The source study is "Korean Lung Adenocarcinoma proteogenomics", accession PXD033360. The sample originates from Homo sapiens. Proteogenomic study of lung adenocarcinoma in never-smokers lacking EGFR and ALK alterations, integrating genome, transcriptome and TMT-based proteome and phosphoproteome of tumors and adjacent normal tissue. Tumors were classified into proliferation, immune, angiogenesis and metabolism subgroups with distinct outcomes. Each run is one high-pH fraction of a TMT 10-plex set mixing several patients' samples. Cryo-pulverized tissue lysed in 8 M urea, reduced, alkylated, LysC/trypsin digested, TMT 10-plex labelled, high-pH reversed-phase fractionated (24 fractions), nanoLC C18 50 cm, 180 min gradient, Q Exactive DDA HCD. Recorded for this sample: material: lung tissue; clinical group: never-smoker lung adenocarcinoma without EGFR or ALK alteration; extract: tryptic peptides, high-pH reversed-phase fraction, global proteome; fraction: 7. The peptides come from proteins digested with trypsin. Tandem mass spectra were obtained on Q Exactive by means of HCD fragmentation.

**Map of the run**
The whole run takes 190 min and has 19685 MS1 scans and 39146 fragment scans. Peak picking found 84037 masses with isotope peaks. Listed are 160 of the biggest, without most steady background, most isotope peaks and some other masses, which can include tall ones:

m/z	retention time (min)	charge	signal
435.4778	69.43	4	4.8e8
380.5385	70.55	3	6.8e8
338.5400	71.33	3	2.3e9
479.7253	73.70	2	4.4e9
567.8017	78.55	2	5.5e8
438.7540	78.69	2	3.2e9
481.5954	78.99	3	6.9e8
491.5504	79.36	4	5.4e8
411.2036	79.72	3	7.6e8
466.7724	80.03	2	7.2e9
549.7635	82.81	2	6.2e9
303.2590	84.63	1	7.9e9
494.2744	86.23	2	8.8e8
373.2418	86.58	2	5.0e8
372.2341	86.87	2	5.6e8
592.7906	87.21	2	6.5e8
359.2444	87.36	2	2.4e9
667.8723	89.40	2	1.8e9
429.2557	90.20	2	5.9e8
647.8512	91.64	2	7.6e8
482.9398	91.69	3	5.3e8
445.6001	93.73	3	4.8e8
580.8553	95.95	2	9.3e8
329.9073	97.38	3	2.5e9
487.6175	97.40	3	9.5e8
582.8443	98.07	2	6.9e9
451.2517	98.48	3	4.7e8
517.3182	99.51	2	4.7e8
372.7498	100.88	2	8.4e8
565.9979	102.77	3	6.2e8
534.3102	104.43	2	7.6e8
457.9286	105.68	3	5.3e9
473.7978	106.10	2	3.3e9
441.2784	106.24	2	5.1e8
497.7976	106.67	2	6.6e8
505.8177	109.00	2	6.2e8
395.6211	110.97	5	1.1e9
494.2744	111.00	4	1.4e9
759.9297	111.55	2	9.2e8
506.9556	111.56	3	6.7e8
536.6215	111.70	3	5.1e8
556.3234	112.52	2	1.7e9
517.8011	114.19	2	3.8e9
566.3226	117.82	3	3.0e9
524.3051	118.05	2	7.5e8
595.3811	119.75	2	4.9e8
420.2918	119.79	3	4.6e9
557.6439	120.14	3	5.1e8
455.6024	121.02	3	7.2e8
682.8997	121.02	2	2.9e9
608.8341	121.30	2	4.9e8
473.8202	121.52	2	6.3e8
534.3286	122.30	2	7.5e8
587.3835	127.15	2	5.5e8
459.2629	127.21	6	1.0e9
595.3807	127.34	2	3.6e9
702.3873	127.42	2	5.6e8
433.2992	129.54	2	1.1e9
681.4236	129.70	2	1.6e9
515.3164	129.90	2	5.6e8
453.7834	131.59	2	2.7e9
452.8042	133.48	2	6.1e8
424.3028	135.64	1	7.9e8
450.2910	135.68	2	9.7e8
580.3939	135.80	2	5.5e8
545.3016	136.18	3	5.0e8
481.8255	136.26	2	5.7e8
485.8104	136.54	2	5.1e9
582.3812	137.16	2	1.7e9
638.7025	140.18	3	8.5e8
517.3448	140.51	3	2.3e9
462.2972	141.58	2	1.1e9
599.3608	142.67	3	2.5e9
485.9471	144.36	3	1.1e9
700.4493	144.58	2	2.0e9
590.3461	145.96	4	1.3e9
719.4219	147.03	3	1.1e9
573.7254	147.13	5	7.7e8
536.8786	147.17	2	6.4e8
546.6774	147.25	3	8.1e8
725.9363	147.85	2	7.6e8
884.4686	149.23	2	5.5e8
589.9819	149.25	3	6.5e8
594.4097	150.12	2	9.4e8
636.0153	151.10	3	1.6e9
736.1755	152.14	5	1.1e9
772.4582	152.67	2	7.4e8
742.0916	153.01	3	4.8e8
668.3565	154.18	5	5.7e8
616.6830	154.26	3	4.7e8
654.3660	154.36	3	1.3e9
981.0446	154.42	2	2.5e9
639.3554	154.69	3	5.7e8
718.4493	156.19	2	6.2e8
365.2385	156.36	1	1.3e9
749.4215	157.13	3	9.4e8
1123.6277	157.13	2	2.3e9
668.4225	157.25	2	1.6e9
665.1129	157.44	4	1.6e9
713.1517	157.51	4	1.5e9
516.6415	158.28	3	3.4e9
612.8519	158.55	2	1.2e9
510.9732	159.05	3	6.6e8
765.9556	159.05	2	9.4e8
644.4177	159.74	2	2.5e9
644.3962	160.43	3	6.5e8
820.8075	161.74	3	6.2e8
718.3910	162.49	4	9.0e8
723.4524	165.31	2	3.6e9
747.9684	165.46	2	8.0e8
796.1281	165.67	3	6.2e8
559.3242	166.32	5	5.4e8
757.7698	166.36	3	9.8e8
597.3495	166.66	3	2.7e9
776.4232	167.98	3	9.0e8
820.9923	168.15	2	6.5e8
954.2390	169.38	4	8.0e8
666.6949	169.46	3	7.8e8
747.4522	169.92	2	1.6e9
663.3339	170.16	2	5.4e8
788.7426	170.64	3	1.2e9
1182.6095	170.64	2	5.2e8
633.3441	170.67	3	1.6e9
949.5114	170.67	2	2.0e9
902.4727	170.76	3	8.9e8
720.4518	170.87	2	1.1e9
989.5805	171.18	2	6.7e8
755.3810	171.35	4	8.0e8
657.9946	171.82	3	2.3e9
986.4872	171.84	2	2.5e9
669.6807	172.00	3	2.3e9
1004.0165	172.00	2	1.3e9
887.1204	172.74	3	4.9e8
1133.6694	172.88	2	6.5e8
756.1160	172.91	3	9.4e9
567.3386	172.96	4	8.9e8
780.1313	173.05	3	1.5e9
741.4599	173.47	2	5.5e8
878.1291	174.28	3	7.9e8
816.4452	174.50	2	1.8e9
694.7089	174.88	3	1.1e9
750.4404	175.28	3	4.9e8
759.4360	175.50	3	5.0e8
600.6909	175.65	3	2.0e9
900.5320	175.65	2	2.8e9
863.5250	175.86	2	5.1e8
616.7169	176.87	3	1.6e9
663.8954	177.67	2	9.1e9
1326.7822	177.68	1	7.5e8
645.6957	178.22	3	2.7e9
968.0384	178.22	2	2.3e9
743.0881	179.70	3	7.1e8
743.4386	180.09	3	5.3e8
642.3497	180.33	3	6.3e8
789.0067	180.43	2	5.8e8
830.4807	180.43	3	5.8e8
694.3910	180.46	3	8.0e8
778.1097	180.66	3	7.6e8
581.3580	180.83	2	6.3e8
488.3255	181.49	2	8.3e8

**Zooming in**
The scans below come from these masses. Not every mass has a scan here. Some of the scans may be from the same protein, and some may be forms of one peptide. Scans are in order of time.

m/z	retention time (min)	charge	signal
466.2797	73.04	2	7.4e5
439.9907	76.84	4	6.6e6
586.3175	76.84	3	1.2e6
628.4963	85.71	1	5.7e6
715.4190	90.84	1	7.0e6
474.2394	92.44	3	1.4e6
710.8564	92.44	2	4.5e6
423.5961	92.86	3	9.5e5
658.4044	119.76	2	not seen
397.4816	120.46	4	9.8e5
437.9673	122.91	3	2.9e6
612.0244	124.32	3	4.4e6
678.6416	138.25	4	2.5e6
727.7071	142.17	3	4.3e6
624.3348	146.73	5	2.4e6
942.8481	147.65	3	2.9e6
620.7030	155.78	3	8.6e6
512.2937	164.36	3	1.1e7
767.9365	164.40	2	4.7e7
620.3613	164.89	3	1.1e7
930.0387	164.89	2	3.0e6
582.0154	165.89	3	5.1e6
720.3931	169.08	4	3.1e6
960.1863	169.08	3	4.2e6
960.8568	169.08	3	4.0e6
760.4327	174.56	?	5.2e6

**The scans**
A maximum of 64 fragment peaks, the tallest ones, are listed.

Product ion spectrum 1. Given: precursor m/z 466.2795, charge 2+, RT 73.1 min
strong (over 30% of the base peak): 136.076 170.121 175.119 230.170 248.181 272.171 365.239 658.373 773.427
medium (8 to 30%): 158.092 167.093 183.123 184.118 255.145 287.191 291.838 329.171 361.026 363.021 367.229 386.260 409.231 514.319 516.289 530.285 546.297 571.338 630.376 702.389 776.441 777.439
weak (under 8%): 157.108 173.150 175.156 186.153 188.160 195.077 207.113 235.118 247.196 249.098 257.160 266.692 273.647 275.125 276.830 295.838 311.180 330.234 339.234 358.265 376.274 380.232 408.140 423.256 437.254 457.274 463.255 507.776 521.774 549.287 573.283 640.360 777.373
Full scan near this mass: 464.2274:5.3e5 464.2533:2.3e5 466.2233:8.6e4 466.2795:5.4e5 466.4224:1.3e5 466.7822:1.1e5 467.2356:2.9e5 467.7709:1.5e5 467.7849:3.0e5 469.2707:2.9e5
What each peak is: 157.108 -> y1-H2O | 158.092 -> y1-NH3 | 175.119 -> y1 | 230.170 -> tag ion | 257.160 -> y2-NH3 | 287.191 -> b1 | 358.265 -> a2 | 386.260 -> b2 | 457.274 -> prec-H2O++ | 514.319 -> b3 | 546.297 -> y5 | 571.338 -> b4 | 630.376 -> a5 | 640.360 -> b5-H2O | 658.373 -> b5
Top candidate: [TMT6plex]-GVQGSVR
Probability: 75%
Source protein: Isoform 3 of Histone-lysine N-methyltransferase NSD3 (NSD3, Q9BZ95-3), if the peptide is right

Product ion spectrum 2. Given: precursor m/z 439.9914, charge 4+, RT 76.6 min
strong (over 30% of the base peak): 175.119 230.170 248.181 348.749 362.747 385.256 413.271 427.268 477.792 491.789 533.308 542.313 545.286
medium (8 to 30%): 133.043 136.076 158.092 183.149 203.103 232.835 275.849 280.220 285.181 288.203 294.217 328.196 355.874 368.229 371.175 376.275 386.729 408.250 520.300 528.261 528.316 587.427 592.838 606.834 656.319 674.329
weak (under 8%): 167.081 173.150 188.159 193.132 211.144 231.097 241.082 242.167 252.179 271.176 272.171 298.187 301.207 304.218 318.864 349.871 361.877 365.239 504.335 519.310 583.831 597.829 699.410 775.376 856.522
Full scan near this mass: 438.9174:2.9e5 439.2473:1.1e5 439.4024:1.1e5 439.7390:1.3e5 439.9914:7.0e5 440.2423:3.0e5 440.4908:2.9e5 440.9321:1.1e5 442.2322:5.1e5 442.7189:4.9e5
What each peak is: 133.043 -> immonium C(cam) | 158.092 -> y1-NH3 | 175.119 -> y1 | 183.149 -> internal-PL-CO | 193.132 -> y3++ | 203.103 -> internal-ET-CO | 211.144 -> internal-PL | 230.170 -> tag ion | 231.097 -> internal-ET | 242.167 -> b2+++ | 271.176 -> y2-NH3 | 285.181 -> b3+++ | 288.203 -> y2 | 294.217 -> b1++ | 328.196 -> b4+++ | 361.877 -> b5+++ | 362.747 -> b2++ | 368.229 -> y3-NH3 | 371.175 -> internal-C[Carbamidomethyl]PL | 385.256 -> y3 | 427.268 -> b3++ | 491.789 -> b4++ | 528.261 -> y4-NH3 | 533.308 -> b5-H2O++ | 542.313 -> b5++ | 545.286 -> y4 | 587.427 -> b1 | 597.829 -> b6-H2O++ | 606.834 -> b6++ | 656.319 -> y5-H2O | 674.329 -> y5 | 775.376 -> y6
Top candidate: [TMT6plex]-K[TMT6plex]HEETEC[Carbamidomethyl]PLR
Probability: 99%
Source protein: TRAF-type zinc finger domain-containing protein 1 (TRAFD1, O14545)

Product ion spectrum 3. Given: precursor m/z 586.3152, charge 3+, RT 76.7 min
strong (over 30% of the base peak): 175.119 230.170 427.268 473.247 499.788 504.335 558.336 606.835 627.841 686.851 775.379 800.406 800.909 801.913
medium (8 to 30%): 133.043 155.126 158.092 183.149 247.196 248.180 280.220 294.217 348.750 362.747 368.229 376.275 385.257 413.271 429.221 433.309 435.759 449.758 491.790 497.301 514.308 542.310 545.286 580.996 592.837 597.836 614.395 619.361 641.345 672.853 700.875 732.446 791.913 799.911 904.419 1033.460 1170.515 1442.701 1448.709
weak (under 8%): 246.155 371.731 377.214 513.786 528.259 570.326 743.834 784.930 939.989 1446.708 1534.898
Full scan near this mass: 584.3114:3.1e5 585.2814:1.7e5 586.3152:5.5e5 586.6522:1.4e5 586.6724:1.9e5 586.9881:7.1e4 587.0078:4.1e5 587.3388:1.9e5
The same neutral mass as scan 2, in a different charge state and at about the same time. The peaks in common include that scan's b3++, b4++, b5++, b6++, y1, y3, y4 and y6.
What each peak is: 133.043 -> immonium C(cam) | 158.092 -> y1-NH3 | 175.119 -> y1 | 230.170 -> tag ion | 294.217 -> b1++ | 362.747 -> b2++ | 368.229 -> y3-NH3 | 385.257 -> y3 | 427.268 -> b3++ | 491.790 -> b4++ | 528.259 -> y4-NH3 | 542.310 -> b5++ | 545.286 -> y4 | 606.835 -> b6++ | 686.851 -> b7++ | 775.379 -> y6 | 791.913 -> b9++ | 904.419 -> y7 | 1033.460 -> y8 | 1170.515 -> y9
Top candidate: [TMT6plex]-K[TMT6plex]HEETEC[Carbamidomethyl]PLR
Probability: 90%
Source protein: TRAF-type zinc finger domain-containing protein 1 (TRAFD1, O14545)

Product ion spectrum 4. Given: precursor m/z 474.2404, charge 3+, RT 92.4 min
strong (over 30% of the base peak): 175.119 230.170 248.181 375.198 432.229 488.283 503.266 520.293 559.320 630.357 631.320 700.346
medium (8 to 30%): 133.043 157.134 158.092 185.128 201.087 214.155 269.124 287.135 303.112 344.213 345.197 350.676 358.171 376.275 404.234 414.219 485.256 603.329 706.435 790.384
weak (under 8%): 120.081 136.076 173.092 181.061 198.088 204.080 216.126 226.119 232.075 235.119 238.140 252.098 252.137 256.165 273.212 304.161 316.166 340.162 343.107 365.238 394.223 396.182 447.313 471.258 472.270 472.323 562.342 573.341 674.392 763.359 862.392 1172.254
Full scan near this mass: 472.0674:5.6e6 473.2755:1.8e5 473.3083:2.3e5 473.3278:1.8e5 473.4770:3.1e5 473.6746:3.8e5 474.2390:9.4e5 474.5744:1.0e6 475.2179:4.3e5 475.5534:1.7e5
What each peak is: 133.043 -> immonium C(cam) | 157.134 -> internal-AI-CO | 158.092 -> y1-NH3 | 173.092 -> internal-AE-CO | 175.119 -> y1 | 185.128 -> internal-AI | 201.087 -> internal-AE | 204.080 -> internal-C[Carbamidomethyl]A-CO | 230.170 -> tag ion | 232.075 -> internal-C[Carbamidomethyl]A | 256.165 -> internal-AAI | 287.135 -> y2-NH3 | 303.112 -> internal-C[Carbamidomethyl]AA | 304.161 -> y2 | 345.197 -> b1 | 358.171 -> y3-NH3 | 375.198 -> y3 | 404.234 -> a2 | 414.219 -> b2-H2O | 432.229 -> b2 | 471.258 -> y4-NH3 | 485.256 -> b3-H2O | 488.283 -> y4 | 503.266 -> b3 | 559.320 -> y5 | 603.329 -> a4 | 630.357 -> y6 | 631.320 -> b4 | 790.384 -> y7 | 862.392 -> b6
Top candidate: [TMT6plex]-DSAQC[Carbamidomethyl]AAIAER
Probability: 99%
Source protein: NudC domain-containing protein 1 (NUDCD1, Q96RS6)

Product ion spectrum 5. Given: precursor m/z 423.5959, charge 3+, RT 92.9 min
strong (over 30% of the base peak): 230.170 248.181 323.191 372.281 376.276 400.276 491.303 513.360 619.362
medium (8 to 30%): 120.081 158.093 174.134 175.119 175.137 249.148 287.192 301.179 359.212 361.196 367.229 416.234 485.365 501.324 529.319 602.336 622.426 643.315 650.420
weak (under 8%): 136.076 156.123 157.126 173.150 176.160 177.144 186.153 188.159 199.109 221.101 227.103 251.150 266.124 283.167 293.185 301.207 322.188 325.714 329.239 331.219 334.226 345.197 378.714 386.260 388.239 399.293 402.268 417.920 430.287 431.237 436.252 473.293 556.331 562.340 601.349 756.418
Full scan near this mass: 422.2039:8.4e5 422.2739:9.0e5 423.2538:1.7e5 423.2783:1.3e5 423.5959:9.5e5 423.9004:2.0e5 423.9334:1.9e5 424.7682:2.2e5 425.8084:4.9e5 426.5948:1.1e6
What each peak is: 230.170 -> tag ion | 251.150 -> internal-LH | 266.124 -> internal-HQ | 287.192 -> b1 | 301.179 -> y3-H2O++ | 325.714 -> b4++ | 372.281 -> a2 | 376.276 -> y1 | 378.714 -> y4++ | 400.276 -> b2 | 417.920 -> prec-NH3+++ | 473.293 -> y2-H2O | 485.365 -> a3 | 491.303 -> y2 | 513.360 -> b3 | 601.349 -> y3-H2O | 602.336 -> y3-NH3 | 619.362 -> y3 | 622.426 -> a4 | 650.420 -> b4 | 756.418 -> y4
Top candidate: [TMT6plex]-GILHQDK[TMT6plex]
Probability: 99%
Source protein: Pseudouridylate synthase RPUSD4, mitochondrial (RPUSD4, Q96CM3)

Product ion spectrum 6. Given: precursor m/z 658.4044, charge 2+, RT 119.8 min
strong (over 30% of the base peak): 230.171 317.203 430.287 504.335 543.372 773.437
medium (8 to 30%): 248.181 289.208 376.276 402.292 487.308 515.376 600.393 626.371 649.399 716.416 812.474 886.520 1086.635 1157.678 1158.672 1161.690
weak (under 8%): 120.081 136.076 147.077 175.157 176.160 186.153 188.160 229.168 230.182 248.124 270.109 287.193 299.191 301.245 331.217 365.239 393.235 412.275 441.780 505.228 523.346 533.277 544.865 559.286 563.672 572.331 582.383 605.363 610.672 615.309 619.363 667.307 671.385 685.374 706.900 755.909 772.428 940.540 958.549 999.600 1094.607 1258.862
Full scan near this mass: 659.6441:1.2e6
What each peak is: 230.171 -> tag ion | 270.109 -> internal-GPD | 289.208 -> a1 | 317.203 -> b1 | 376.276 -> y1 | 402.292 -> a2 | 412.275 -> b2-H2O | 430.287 -> b2 | 487.308 -> y2-NH3 | 504.335 -> y2 | 515.376 -> a3 | 543.372 -> b3 | 582.383 -> b4-H2O | 600.393 -> b4 | 619.363 -> y3 | 649.399 -> prec-H2O++ | 716.416 -> y4 | 773.437 -> y5 | 812.474 -> b6 | 886.520 -> y6 | 940.540 -> b7 | 999.600 -> y7
Top candidate: [TMT6plex]-SLIGPDQK[TMT6plex]
Probability: 99%
Source protein: Dedicator of cytokinesis protein 7 (DOCK7, Q96N67)

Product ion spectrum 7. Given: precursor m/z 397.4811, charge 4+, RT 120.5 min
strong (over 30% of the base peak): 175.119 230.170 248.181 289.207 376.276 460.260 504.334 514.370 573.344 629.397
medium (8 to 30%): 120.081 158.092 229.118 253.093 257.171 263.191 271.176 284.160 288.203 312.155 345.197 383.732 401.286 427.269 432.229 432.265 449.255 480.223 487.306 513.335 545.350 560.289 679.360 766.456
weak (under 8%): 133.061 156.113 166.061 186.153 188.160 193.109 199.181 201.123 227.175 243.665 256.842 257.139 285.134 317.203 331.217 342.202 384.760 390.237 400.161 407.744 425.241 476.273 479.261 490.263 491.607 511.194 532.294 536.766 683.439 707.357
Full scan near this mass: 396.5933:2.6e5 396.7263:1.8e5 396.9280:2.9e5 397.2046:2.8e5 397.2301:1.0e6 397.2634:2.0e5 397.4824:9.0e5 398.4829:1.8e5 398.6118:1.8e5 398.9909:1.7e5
What each peak is: 120.081 -> immonium F | 158.092 -> y1-NH3 | 175.119 -> y1 | 230.170 -> tag ion | 271.176 -> y2-NH3 | 288.203 -> y2 | 342.202 -> internal-DIL | 383.732 -> y6++ | 400.161 -> internal-FHD | 401.286 -> y3 | 479.261 -> internal-HDIL | 514.370 -> y4 | 536.766 -> b7++ | 629.397 -> y5 | 766.456 -> y6
Top candidate: [TMT6plex]-LSDQFHDILIR picked at isotope +1
Probability: 90%
Source protein: Programmed cell death protein 6 (PDCD6, O75340)

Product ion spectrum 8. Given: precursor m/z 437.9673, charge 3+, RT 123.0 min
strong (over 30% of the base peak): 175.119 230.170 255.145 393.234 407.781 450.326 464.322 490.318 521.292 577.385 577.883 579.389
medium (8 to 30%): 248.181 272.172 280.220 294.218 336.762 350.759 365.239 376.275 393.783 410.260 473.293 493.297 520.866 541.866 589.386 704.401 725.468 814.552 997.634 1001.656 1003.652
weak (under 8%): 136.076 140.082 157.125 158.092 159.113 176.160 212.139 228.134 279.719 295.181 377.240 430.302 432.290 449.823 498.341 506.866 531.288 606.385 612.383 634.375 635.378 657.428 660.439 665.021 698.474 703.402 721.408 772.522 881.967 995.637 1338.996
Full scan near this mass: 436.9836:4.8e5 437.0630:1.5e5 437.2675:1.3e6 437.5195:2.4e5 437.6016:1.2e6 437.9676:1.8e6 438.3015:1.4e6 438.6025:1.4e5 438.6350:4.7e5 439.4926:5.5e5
What each peak is: 158.092 -> y1-NH3 | 175.119 -> y1 | 230.170 -> tag ion | 255.145 -> y2-NH3 | 272.172 -> y2 | 294.218 -> b1++ | 350.759 -> b2++ | 407.781 -> b3++ | 432.290 -> prec-NH3+++ | 464.322 -> b4++ | 498.341 -> y4 | 520.866 -> b5++ | 612.383 -> y5 | 725.468 -> y6 | 814.552 -> b3
Top candidate: [TMT6plex]-K[TMT6plex]LNLIPR
Probability: 99%
Source protein: Vacuolar protein sorting-associated protein 33B (VPS33B, Q9H267)

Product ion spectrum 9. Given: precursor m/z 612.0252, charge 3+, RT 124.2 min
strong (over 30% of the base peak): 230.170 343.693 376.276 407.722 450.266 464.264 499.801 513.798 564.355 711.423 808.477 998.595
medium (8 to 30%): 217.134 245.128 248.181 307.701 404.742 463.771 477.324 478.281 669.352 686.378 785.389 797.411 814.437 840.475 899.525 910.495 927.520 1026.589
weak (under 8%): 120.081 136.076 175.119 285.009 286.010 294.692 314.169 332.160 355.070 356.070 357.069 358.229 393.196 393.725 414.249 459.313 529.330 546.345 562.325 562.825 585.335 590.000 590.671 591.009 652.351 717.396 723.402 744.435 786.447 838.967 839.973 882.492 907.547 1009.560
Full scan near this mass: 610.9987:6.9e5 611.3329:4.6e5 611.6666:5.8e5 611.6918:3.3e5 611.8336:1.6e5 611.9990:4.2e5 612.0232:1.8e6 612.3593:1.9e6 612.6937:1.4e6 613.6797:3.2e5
What each peak is: 120.081 -> immonium F | 217.134 -> internal-PF-CO | 230.170 -> tag ion | 245.128 -> internal-PF | 332.160 -> internal-PFS | 343.693 -> b4++ | 358.229 -> b1 | 376.276 -> y1 | 404.742 -> y5++ | 407.722 -> b5++ | 459.313 -> y2-H2O | 464.264 -> b6++ | 477.324 -> y2 | 513.798 -> b7++ | 546.345 -> y3-H2O | 562.325 -> b8++ | 562.825 -> b8++ M+1 | 564.355 -> y3 | 669.352 -> b4-NH3 | 686.378 -> b4 | 711.423 -> y4 | 786.447 -> a5 | 797.411 -> b5-NH3 | 808.477 -> y5 | 814.437 -> b5 | 899.525 -> a6 | 907.547 -> y6 | 910.495 -> b6-NH3 | 927.520 -> b6 | 998.595 -> a7 | 1009.560 -> b7-NH3 | 1026.589 -> b7
Top candidate: [TMT6plex]-QRGDQLVPFSTK[TMT6plex]
Probability: 99%
Source protein: Transmembrane protein 43 (TMEM43, Q9BTV4)

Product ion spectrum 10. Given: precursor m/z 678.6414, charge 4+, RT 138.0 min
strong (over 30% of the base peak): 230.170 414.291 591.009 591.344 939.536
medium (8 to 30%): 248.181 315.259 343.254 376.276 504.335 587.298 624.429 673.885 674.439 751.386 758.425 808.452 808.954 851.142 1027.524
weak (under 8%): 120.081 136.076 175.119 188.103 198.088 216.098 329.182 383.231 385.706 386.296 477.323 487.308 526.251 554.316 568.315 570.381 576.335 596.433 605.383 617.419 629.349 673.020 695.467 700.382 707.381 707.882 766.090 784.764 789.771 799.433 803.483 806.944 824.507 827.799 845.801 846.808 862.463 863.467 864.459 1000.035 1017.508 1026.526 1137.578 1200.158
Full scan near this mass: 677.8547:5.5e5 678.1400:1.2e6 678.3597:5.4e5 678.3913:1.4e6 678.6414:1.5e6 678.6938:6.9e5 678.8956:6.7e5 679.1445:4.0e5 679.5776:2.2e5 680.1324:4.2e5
What each peak is: 188.103 -> internal-NT-CO | 198.088 -> internal-NT-H2O | 216.098 -> internal-NT | 230.170 -> tag ion | 315.259 -> a1 | 343.254 -> b1 | 376.276 -> y1 | 386.296 -> a2 | 414.291 -> b2 | 487.308 -> y2-NH3 | 504.335 -> y2 | 526.251 -> internal-PLAED | 591.009 -> y14+++ | 591.344 -> y14+++ M+1 | 596.433 -> a4 | 617.419 -> y3 | 624.429 -> b4 | 629.349 -> y15+++ | 673.885 -> prec-NH3++++ | 674.439 -> y4 | 695.467 -> b5 | 758.425 -> y12++ | 766.090 -> y19+++ | 789.771 -> y20+++ | 803.483 -> y5 | 824.507 -> b6 | 939.536 -> b7
Top candidate: [TMT6plex]-LAPLAEDVRGNLRGNTEGLQK[TMT6plex] picked at isotope +2
Probability: 99%
Source protein: Apolipoprotein A-IV (APOA4, P06727)

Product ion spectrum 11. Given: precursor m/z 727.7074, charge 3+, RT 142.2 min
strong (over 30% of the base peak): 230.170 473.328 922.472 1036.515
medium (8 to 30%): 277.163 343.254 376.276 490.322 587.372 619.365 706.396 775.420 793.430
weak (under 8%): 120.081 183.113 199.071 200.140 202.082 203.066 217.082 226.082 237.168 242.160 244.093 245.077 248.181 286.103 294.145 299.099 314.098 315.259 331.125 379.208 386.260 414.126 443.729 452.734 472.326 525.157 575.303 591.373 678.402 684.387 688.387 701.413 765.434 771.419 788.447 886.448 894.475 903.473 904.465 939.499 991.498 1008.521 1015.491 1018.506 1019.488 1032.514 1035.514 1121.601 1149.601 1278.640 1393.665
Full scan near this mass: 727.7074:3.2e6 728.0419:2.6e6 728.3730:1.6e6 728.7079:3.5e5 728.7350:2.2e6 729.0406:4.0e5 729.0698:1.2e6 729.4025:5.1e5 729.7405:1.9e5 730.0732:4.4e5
What each peak is: 120.081 -> immonium F | 199.071 -> internal-ES-H2O | 202.082 -> internal-SN | 203.066 -> internal-DS | 217.082 -> internal-ES | 226.082 -> internal-EN-H2O | 230.170 -> tag ion | 237.168 -> y2++ | 244.093 -> internal-EN | 245.077 -> internal-ED | 315.259 -> a1 | 331.125 -> internal-SEN | 343.254 -> b1 | 376.276 -> y1 | 443.729 -> y6-NH3++ | 473.328 -> y2 | 490.322 -> b2 | 587.372 -> y3 | 591.373 -> a3 | 619.365 -> b3 | 678.402 -> a4 | 684.387 -> y4-NH3 | 688.387 -> b4-H2O | 701.413 -> y4 | 706.396 -> b4 | 765.434 -> a5 | 771.419 -> y5-NH3 | 775.420 -> b5-H2O | 788.447 -> y5 | 793.430 -> b5 | 886.448 -> y6-NH3 | 894.475 -> a6 | 903.473 -> y6 | 904.465 -> b6-H2O | 922.472 -> b6 | 1008.521 -> a7 | 1015.491 -> y7-NH3 | 1018.506 -> b7-H2O | 1019.488 -> b7-NH3 | 1032.514 -> y7 | 1036.515 -> b7 | 1121.601 -> a8 | 1149.601 -> b8 | 1278.640 -> b9 | 1393.665 -> b10
Top candidate: [TMT6plex]-LFESSENIEDSNNPK[TMT6plex]
Probability: 99%
Source protein: Protein EVI2B (EVI2B, P34910)

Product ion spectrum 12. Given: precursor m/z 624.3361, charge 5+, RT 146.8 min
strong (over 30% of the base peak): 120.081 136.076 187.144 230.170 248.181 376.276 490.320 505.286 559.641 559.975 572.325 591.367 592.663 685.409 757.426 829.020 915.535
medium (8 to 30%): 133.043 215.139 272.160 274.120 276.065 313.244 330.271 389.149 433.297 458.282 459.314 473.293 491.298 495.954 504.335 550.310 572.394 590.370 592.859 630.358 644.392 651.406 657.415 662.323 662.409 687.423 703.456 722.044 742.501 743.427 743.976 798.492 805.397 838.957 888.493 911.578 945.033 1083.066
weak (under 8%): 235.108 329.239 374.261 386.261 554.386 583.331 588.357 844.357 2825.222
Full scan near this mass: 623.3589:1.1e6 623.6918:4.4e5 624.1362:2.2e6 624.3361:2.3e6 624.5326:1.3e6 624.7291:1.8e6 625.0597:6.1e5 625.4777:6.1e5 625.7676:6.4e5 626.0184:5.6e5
What each peak is: 120.081 -> immonium F | 133.043 -> immonium C(cam) | 136.076 -> immonium Y | 230.170 -> tag ion | 274.120 -> internal-LC[Carbamidomethyl] | 276.065 -> internal-C[Carbamidomethyl]D | 329.239 -> b1 | 376.276 -> y1 | 389.149 -> internal-LC[Carbamidomethyl]D | 458.282 -> b2 | 473.293 -> y2-NH3 | 490.320 -> y2 | 505.286 -> b11+++ | 559.641 -> b12+++ | 559.975 -> b12+++ M+1 | 572.325 -> b3 | 591.367 -> y3 | 592.663 -> b13+++ | 630.358 -> b14+++ | 644.392 -> y4-H2O | 657.415 -> a4 | 662.409 -> y4 | 685.409 -> b4 | 722.044 -> b16+++ | 757.426 -> b11++ | 798.492 -> b5 | 838.957 -> b12++ | 888.493 -> b13++ | 911.578 -> b6 | 945.033 -> b14++
Top candidate: [TMT6plex]-VENILLHDRGHYVLC[Carbamidomethyl]DFGSATNK[TMT6plex] picked at isotope +1
Probability: 99%
Source protein: AP2-associated protein kinase 1 (AAK1, Q2M2I8)

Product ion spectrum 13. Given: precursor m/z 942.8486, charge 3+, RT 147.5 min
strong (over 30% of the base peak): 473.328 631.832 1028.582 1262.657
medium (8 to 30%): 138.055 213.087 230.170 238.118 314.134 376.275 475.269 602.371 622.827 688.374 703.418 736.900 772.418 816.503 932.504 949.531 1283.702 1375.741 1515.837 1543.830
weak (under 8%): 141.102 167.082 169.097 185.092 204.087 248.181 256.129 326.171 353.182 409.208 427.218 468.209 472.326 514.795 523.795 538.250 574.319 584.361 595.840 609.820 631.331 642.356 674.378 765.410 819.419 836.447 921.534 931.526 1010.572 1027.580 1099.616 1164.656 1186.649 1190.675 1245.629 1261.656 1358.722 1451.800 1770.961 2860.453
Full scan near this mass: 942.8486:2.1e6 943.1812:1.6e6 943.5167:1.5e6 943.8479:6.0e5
What each peak is: 141.102 -> internal-PA-CO | 167.082 -> internal-PS-H2O | 169.097 -> internal-PA | 185.092 -> internal-PS | 213.087 -> internal-PD | 230.170 -> tag ion | 238.118 -> internal-APS-H2O | 256.129 -> internal-APS | 314.134 -> internal-PTD | 326.171 -> internal-DLP | 353.182 -> internal-PAPS | 376.275 -> y1 | 427.218 -> internal-LPTD | 468.209 -> internal-PSAPD | 473.328 -> y2 | 475.269 -> b6++ | 514.795 -> y7++ | 523.795 -> b7++ | 574.319 -> b8++ | 584.361 -> y3-H2O | 602.371 -> y3 | 622.827 -> b9-H2O++ | 631.832 -> b9++ | 642.356 -> y10++ | 688.374 -> b10++ | 703.418 -> y4 | 736.900 -> b11++ | 765.410 -> b4 | 772.418 -> b12++ | 816.503 -> y5 | 819.419 -> b5-NH3 | 836.447 -> b5 | 921.534 -> a6 | 931.526 -> y6 | 932.504 -> b6-NH3 | 949.531 -> b6 | 1010.572 -> y7-H2O | 1028.582 -> y7 | 1099.616 -> y8 | 1186.649 -> y9 | 1245.629 -> b9-NH3 | 1262.657 -> b9 | 1283.702 -> y10 | 1358.722 -> b10-NH3 | 1375.741 -> b10 | 1451.800 -> y12 | 1515.837 -> a12 | 1543.830 -> b12
Top candidate: [TMT6plex]-YRSEALPTDLPAPSAPDLTEPK[TMT6plex]
Probability: 99%
Source protein: Glucosidase 2 subunit beta (PRKCSH, P14314)

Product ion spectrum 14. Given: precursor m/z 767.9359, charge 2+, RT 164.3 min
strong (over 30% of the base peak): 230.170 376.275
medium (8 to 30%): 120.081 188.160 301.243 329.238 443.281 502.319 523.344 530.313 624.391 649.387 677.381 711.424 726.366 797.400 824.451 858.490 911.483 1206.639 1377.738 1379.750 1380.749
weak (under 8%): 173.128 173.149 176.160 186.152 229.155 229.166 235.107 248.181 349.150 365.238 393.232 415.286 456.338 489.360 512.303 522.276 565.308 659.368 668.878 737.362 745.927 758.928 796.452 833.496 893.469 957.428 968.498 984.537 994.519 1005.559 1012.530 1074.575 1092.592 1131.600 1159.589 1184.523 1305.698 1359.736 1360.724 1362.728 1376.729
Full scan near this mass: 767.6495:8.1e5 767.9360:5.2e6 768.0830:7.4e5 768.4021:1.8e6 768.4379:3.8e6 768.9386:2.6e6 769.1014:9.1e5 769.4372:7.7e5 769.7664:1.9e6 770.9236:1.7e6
What each peak is: 120.081 -> immonium F | 230.170 -> tag ion | 235.107 -> internal-SF | 301.243 -> a1 | 329.238 -> b1 | 349.150 -> internal-NSF | 376.275 -> y1 | 415.286 -> a2 | 443.281 -> b2 | 502.319 -> a3 | 512.303 -> b3-H2O | 523.344 -> y2 | 530.313 -> b3 | 624.391 -> y3 | 649.387 -> a4 | 659.368 -> b4-H2O | 677.381 -> b4 | 711.424 -> y4 | 758.928 -> prec-H2O++ | 796.452 -> a5 | 824.451 -> b5 | 858.490 -> y5 | 893.469 -> b6-H2O | 911.483 -> b6 | 984.537 -> a7 | 994.519 -> b7-H2O | 1005.559 -> y6 | 1012.530 -> b7 | 1074.575 -> y7-H2O | 1092.592 -> y7 | 1131.600 -> a8 | 1159.589 -> b8 | 1206.639 -> y8
Top candidate: [TMT6plex]-VNSFFSTFK[TMT6plex]
Probability: 99%
Source protein: Apolipoprotein A-IV (APOA4, P06727)

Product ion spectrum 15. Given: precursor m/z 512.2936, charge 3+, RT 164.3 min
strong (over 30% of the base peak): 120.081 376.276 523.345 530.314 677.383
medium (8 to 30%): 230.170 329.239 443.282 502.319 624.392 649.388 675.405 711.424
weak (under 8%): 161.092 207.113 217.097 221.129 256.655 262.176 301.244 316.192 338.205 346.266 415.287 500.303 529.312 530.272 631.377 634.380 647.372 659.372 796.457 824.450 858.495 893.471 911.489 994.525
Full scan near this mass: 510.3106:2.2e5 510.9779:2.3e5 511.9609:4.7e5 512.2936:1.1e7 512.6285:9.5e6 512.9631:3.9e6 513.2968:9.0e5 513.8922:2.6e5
Same neutral mass as scan 14, at another charge and at about the same time. The peaks in common include that scan's b4, b5, b6, y1, y2, y3, y4 and y5.
What each peak is: 120.081 -> immonium F | 230.170 -> tag ion | 262.176 -> y2++ | 301.244 -> a1 | 329.239 -> b1 | 376.276 -> y1 | 415.287 -> a2 | 443.282 -> b2 | 502.319 -> a3 | 523.345 -> y2 | 530.314 -> b3 | 624.392 -> y3 | 649.388 -> a4 | 659.372 -> b4-H2O | 677.383 -> b4 | 711.424 -> y4 | 796.457 -> a5 | 824.450 -> b5 | 858.495 -> y5 | 893.471 -> b6-H2O | 911.489 -> b6 | 994.525 -> b7-H2O
Top candidate: [TMT6plex]-VNSFFSTFK[TMT6plex]
Probability: 99%
Source protein: Apolipoprotein A-IV (APOA4, P06727)

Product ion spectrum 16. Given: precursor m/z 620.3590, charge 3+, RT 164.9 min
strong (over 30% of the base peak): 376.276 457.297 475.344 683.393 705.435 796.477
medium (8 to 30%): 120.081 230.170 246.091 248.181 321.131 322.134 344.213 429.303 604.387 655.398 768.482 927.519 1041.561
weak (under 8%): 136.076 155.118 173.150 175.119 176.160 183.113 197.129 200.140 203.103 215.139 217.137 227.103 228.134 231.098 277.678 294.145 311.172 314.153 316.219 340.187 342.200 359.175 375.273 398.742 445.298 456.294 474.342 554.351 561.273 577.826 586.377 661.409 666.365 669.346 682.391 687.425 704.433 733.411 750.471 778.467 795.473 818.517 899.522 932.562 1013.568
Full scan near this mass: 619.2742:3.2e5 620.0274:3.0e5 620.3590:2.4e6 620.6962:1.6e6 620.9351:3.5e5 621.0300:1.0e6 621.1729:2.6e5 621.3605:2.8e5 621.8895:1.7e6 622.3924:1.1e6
What each peak is: 197.129 -> internal-IT-H2O | 200.140 -> internal-NI-CO | 203.103 -> internal-TE-CO | 215.139 -> internal-IT | 227.103 -> internal-PE | 228.134 -> internal-NI | 230.170 -> tag ion | 231.098 -> internal-TE | 246.091 -> internal-MN | 316.219 -> a1 | 340.187 -> internal-LPE | 344.213 -> b1 | 359.175 -> internal-IMN | 376.276 -> y1 | 429.303 -> a2 | 457.297 -> b2 | 475.344 -> y2 | 554.351 -> b3 | 586.377 -> y3-H2O | 604.387 -> y3 | 655.398 -> a4 | 666.365 -> b4-NH3 | 683.393 -> b4 | 687.425 -> y4-H2O | 705.435 -> y4 | 768.482 -> a5 | 778.467 -> b5-H2O | 796.477 -> b5 | 818.517 -> y5 | 899.522 -> a6 | 927.519 -> b6 | 932.562 -> y6 | 1013.568 -> a7 | 1041.561 -> b7
Top candidate: [TMT6plex]-NLPEIMNITEVK[TMT6plex]
Probability: 99%
Source protein: EKC/KEOPS complex subunit TPRKB (TPRKB, Q9Y3C4)

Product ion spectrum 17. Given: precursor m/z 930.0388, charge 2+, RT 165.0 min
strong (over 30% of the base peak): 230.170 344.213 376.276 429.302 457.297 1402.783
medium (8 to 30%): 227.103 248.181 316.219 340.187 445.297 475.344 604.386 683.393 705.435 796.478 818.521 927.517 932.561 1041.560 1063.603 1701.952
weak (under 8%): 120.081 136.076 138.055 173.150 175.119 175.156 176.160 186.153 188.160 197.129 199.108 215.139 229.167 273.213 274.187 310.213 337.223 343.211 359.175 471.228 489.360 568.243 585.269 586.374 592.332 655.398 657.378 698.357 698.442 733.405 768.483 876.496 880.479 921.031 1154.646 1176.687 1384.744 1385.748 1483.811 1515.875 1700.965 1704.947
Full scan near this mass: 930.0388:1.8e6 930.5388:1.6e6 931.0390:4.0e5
Same neutral mass as scan 16, in a different charge state and at about the same time. The peaks in common include that scan's b6, b7, y1, y2, y3, y4, y5 and y6.
What each peak is: 197.129 -> internal-IT-H2O | 199.108 -> internal-PE-CO | 215.139 -> internal-IT | 227.103 -> internal-PE | 230.170 -> tag ion | 316.219 -> a1 | 340.187 -> internal-LPE | 344.213 -> b1 | 359.175 -> internal-IMN | 376.276 -> y1 | 429.302 -> a2 | 457.297 -> b2 | 471.228 -> internal-PEIM | 475.344 -> y2 | 585.269 -> internal-PEIMN | 586.374 -> y3-H2O | 604.386 -> y3 | 655.398 -> a4 | 683.393 -> b4 | 698.357 -> internal-PEIMNI | 705.435 -> y4 | 768.483 -> a5 | 796.478 -> b5 | 818.521 -> y5 | 921.031 -> prec-H2O++ | 927.517 -> b6 | 932.561 -> y6 | 1041.560 -> b7 | 1063.603 -> y7 | 1154.646 -> b8 | 1176.687 -> y8 | 1384.744 -> b10 | 1385.748 -> y10-NH3 | 1402.783 -> y10 | 1483.811 -> b11 | 1515.875 -> y11
Top candidate: [TMT6plex]-NLPEIMNITEVK[TMT6plex]
Probability: 99%
Source protein: EKC/KEOPS complex subunit TPRKB (TPRKB, Q9Y3C4)

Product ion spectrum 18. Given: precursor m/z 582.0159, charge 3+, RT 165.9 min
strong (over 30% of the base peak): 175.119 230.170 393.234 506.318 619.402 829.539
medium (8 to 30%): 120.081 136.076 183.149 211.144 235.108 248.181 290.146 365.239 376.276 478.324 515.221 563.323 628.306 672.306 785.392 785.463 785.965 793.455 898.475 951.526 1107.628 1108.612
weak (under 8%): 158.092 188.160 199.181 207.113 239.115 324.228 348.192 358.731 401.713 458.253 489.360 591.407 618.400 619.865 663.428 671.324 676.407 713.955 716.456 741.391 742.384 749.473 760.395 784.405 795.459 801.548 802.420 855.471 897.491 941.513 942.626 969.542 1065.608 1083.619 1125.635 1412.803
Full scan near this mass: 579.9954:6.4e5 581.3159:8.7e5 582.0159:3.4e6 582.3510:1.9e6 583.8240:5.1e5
What each peak is: 136.076 -> immonium Y | 158.092 -> y1-NH3 | 175.119 -> y1 | 183.149 -> internal-LP-CO | 211.144 -> internal-LP | 230.170 -> tag ion | 290.146 -> y2 | 324.228 -> internal-LLP | 365.239 -> a1 | 393.234 -> b1 | 401.713 -> y7++ | 458.253 -> y8++ | 478.324 -> a2 | 506.318 -> b2 | 563.323 -> y10++ | 591.407 -> a3 | 619.402 -> b3 | 619.865 -> y11++ | 663.428 -> b10++ | 671.324 -> y6-H2O | 672.306 -> y6-NH3 | 676.407 -> y12++ | 716.456 -> b4 | 784.405 -> y7-H2O | 785.392 -> y7-NH3 | 785.463 -> b12++ | 785.965 -> b12++ M+1 | 801.548 -> a5 | 802.420 -> y7 | 829.539 -> b5 | 897.491 -> y8-H2O | 898.475 -> y8-NH3 | 942.626 -> b6 | 1107.628 -> y10-H2O | 1108.612 -> y10-NH3 | 1125.635 -> y10
Top candidate: [TMT6plex]-YLLPLILGGREDR
Probability: 99%
Source protein: Peroxisomal membrane protein PEX14 (PEX14, O75381)

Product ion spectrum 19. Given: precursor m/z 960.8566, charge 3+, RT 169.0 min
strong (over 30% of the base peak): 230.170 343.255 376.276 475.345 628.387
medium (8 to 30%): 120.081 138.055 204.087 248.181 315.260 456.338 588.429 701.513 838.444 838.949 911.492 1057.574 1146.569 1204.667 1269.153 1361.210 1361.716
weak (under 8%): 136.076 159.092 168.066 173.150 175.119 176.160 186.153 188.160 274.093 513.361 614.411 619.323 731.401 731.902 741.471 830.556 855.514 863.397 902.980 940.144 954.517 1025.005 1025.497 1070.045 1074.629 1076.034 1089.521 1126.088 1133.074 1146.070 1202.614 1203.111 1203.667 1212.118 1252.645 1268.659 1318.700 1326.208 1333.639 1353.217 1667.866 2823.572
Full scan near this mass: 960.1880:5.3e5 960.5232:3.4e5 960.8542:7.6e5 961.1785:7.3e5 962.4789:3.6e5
What each peak is: 120.081 -> immonium F | 230.170 -> tag ion | 315.260 -> a1 | 343.255 -> b1 | 376.276 -> y1 | 456.338 -> b2 | 475.345 -> y2 | 513.361 -> b3 | 588.429 -> y3 | 628.387 -> b4 | 701.513 -> y4 | 731.401 -> b11++ | 731.902 -> b11++ M+1 | 741.471 -> b5 | 830.556 -> y5 | 838.444 -> b13++ | 838.949 -> b13++ M+1 | 855.514 -> b6 | 911.492 -> y13++ | 954.517 -> prec-NH3+++ | 1025.005 -> b16++ | 1057.574 -> b8 | 1074.629 -> y7 | 1089.521 -> b17++ | 1126.088 -> y17++ | 1146.070 -> b18++ | 1146.569 -> b18++ M+1 | 1202.614 -> b19++ | 1203.111 -> y19-H2O++ | 1203.667 -> y8 | 1204.667 -> y8 M+1 | 1212.118 -> y19++ | 1268.659 -> y20++ | 1269.153 -> y20++ M+1 | 1318.700 -> y9
Top candidate: [TMT6plex]-ILGDINSDFTRVDEDEEIIVK[TMT6plex] picked at isotope +2
Probability: 99%
Source protein: Vacuolar fusion protein CCZ1 homolog (CCZ1, P86791)

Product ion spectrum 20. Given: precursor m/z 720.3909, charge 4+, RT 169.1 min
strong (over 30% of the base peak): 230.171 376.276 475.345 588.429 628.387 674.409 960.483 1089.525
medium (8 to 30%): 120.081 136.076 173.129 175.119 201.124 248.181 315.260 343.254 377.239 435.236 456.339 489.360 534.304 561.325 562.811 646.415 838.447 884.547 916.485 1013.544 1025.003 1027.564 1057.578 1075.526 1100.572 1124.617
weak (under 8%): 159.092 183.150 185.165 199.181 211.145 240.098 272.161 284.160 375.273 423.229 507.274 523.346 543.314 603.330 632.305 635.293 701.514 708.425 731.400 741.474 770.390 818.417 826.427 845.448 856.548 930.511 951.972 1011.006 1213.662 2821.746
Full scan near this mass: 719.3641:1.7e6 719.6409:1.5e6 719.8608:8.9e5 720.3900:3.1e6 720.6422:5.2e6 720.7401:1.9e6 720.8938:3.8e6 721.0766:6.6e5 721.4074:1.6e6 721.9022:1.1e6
What each peak is: 120.081 -> immonium F | 230.171 -> tag ion | 315.260 -> a1 | 343.254 -> b1 | 376.276 -> y1 | 456.339 -> b2 | 475.345 -> y2 | 588.429 -> y3 | 628.387 -> b4 | 701.514 -> y4 | 731.400 -> b11++ | 741.474 -> b5 | 838.447 -> b13++ | 951.972 -> b15-NH3++ | 960.483 -> b15++ | 1025.003 -> b16++ | 1057.578 -> b8 | 1089.525 -> b17++
Top candidate: [TMT6plex]-ILGDINSDFTRVDEDEEIIVK[TMT6plex]
Probability: 99%
Source protein: Vacuolar fusion protein CCZ1 homolog (CCZ1, P86791)

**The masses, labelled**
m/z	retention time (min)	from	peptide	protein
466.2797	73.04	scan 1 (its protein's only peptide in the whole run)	[TMT6plex]-GVQGSVR (uncertain)	NSD3, if the peptide is right (rests on one peptide)
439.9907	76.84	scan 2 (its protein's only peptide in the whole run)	[TMT6plex]-K[TMT6plex]HEETEC[Carbamidomethyl]PLR	TRAFD1 (rests on one peptide)
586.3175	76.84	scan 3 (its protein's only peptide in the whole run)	[TMT6plex]-K[TMT6plex]HEETEC[Carbamidomethyl]PLR	TRAFD1 (rests on one peptide)
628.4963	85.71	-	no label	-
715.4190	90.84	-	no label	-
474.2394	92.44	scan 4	[TMT6plex]-DSAQC[Carbamidomethyl]AAIAER	NUDCD1
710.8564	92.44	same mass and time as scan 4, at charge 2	[TMT6plex]-DSAQC[Carbamidomethyl]AAIAER	NUDCD1
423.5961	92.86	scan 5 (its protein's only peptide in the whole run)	[TMT6plex]-GILHQDK[TMT6plex]	RPUSD4 (rests on one peptide)
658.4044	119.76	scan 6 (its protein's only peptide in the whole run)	[TMT6plex]-SLIGPDQK[TMT6plex]	DOCK7 (rests on one peptide)
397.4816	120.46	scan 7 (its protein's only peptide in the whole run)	[TMT6plex]-LSDQFHDILIR picked at isotope +1	PDCD6 (rests on one peptide)
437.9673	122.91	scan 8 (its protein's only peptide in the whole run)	[TMT6plex]-K[TMT6plex]LNLIPR	VPS33B (rests on one peptide)
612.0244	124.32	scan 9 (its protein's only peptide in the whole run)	[TMT6plex]-QRGDQLVPFSTK[TMT6plex]	TMEM43 (rests on one peptide)
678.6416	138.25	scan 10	[TMT6plex]-LAPLAEDVRGNLRGNTEGLQK[TMT6plex] picked at isotope +2	APOA4
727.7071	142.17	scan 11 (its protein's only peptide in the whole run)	[TMT6plex]-LFESSENIEDSNNPK[TMT6plex]	EVI2B (rests on one peptide)
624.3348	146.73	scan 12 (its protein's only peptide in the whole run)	[TMT6plex]-VENILLHDRGHYVLC[Carbamidomethyl]DFGSATNK[TMT6plex] picked at isotope +1	AAK1 (rests on one peptide)
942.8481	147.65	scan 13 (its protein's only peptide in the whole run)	[TMT6plex]-YRSEALPTDLPAPSAPDLTEPK[TMT6plex]	PRKCSH (rests on one peptide)
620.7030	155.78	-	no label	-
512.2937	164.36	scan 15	[TMT6plex]-VNSFFSTFK[TMT6plex]	APOA4
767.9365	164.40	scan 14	[TMT6plex]-VNSFFSTFK[TMT6plex]	APOA4
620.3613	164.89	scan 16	[TMT6plex]-NLPEIMNITEVK[TMT6plex]	TPRKB
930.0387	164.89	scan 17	[TMT6plex]-NLPEIMNITEVK[TMT6plex]	TPRKB
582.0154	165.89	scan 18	[TMT6plex]-YLLPLILGGREDR	PEX14
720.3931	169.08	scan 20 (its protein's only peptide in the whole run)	[TMT6plex]-ILGDINSDFTRVDEDEEIIVK[TMT6plex]	CCZ1 (rests on one peptide)
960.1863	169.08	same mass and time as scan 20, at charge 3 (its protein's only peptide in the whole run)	[TMT6plex]-ILGDINSDFTRVDEDEEIIVK[TMT6plex]	CCZ1 (rests on one peptide)
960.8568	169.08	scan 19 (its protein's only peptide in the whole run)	[TMT6plex]-ILGDINSDFTRVDEDEEIIVK[TMT6plex] picked at isotope +2	CCZ1 (rests on one peptide)
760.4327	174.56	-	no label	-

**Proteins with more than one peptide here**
- Scans 10, 14 and 15: 2 peptides of Apolipoprotein A-IV (APOA4, P06727). These scans cover residues 267-287 and 351-359 of its 396 residues.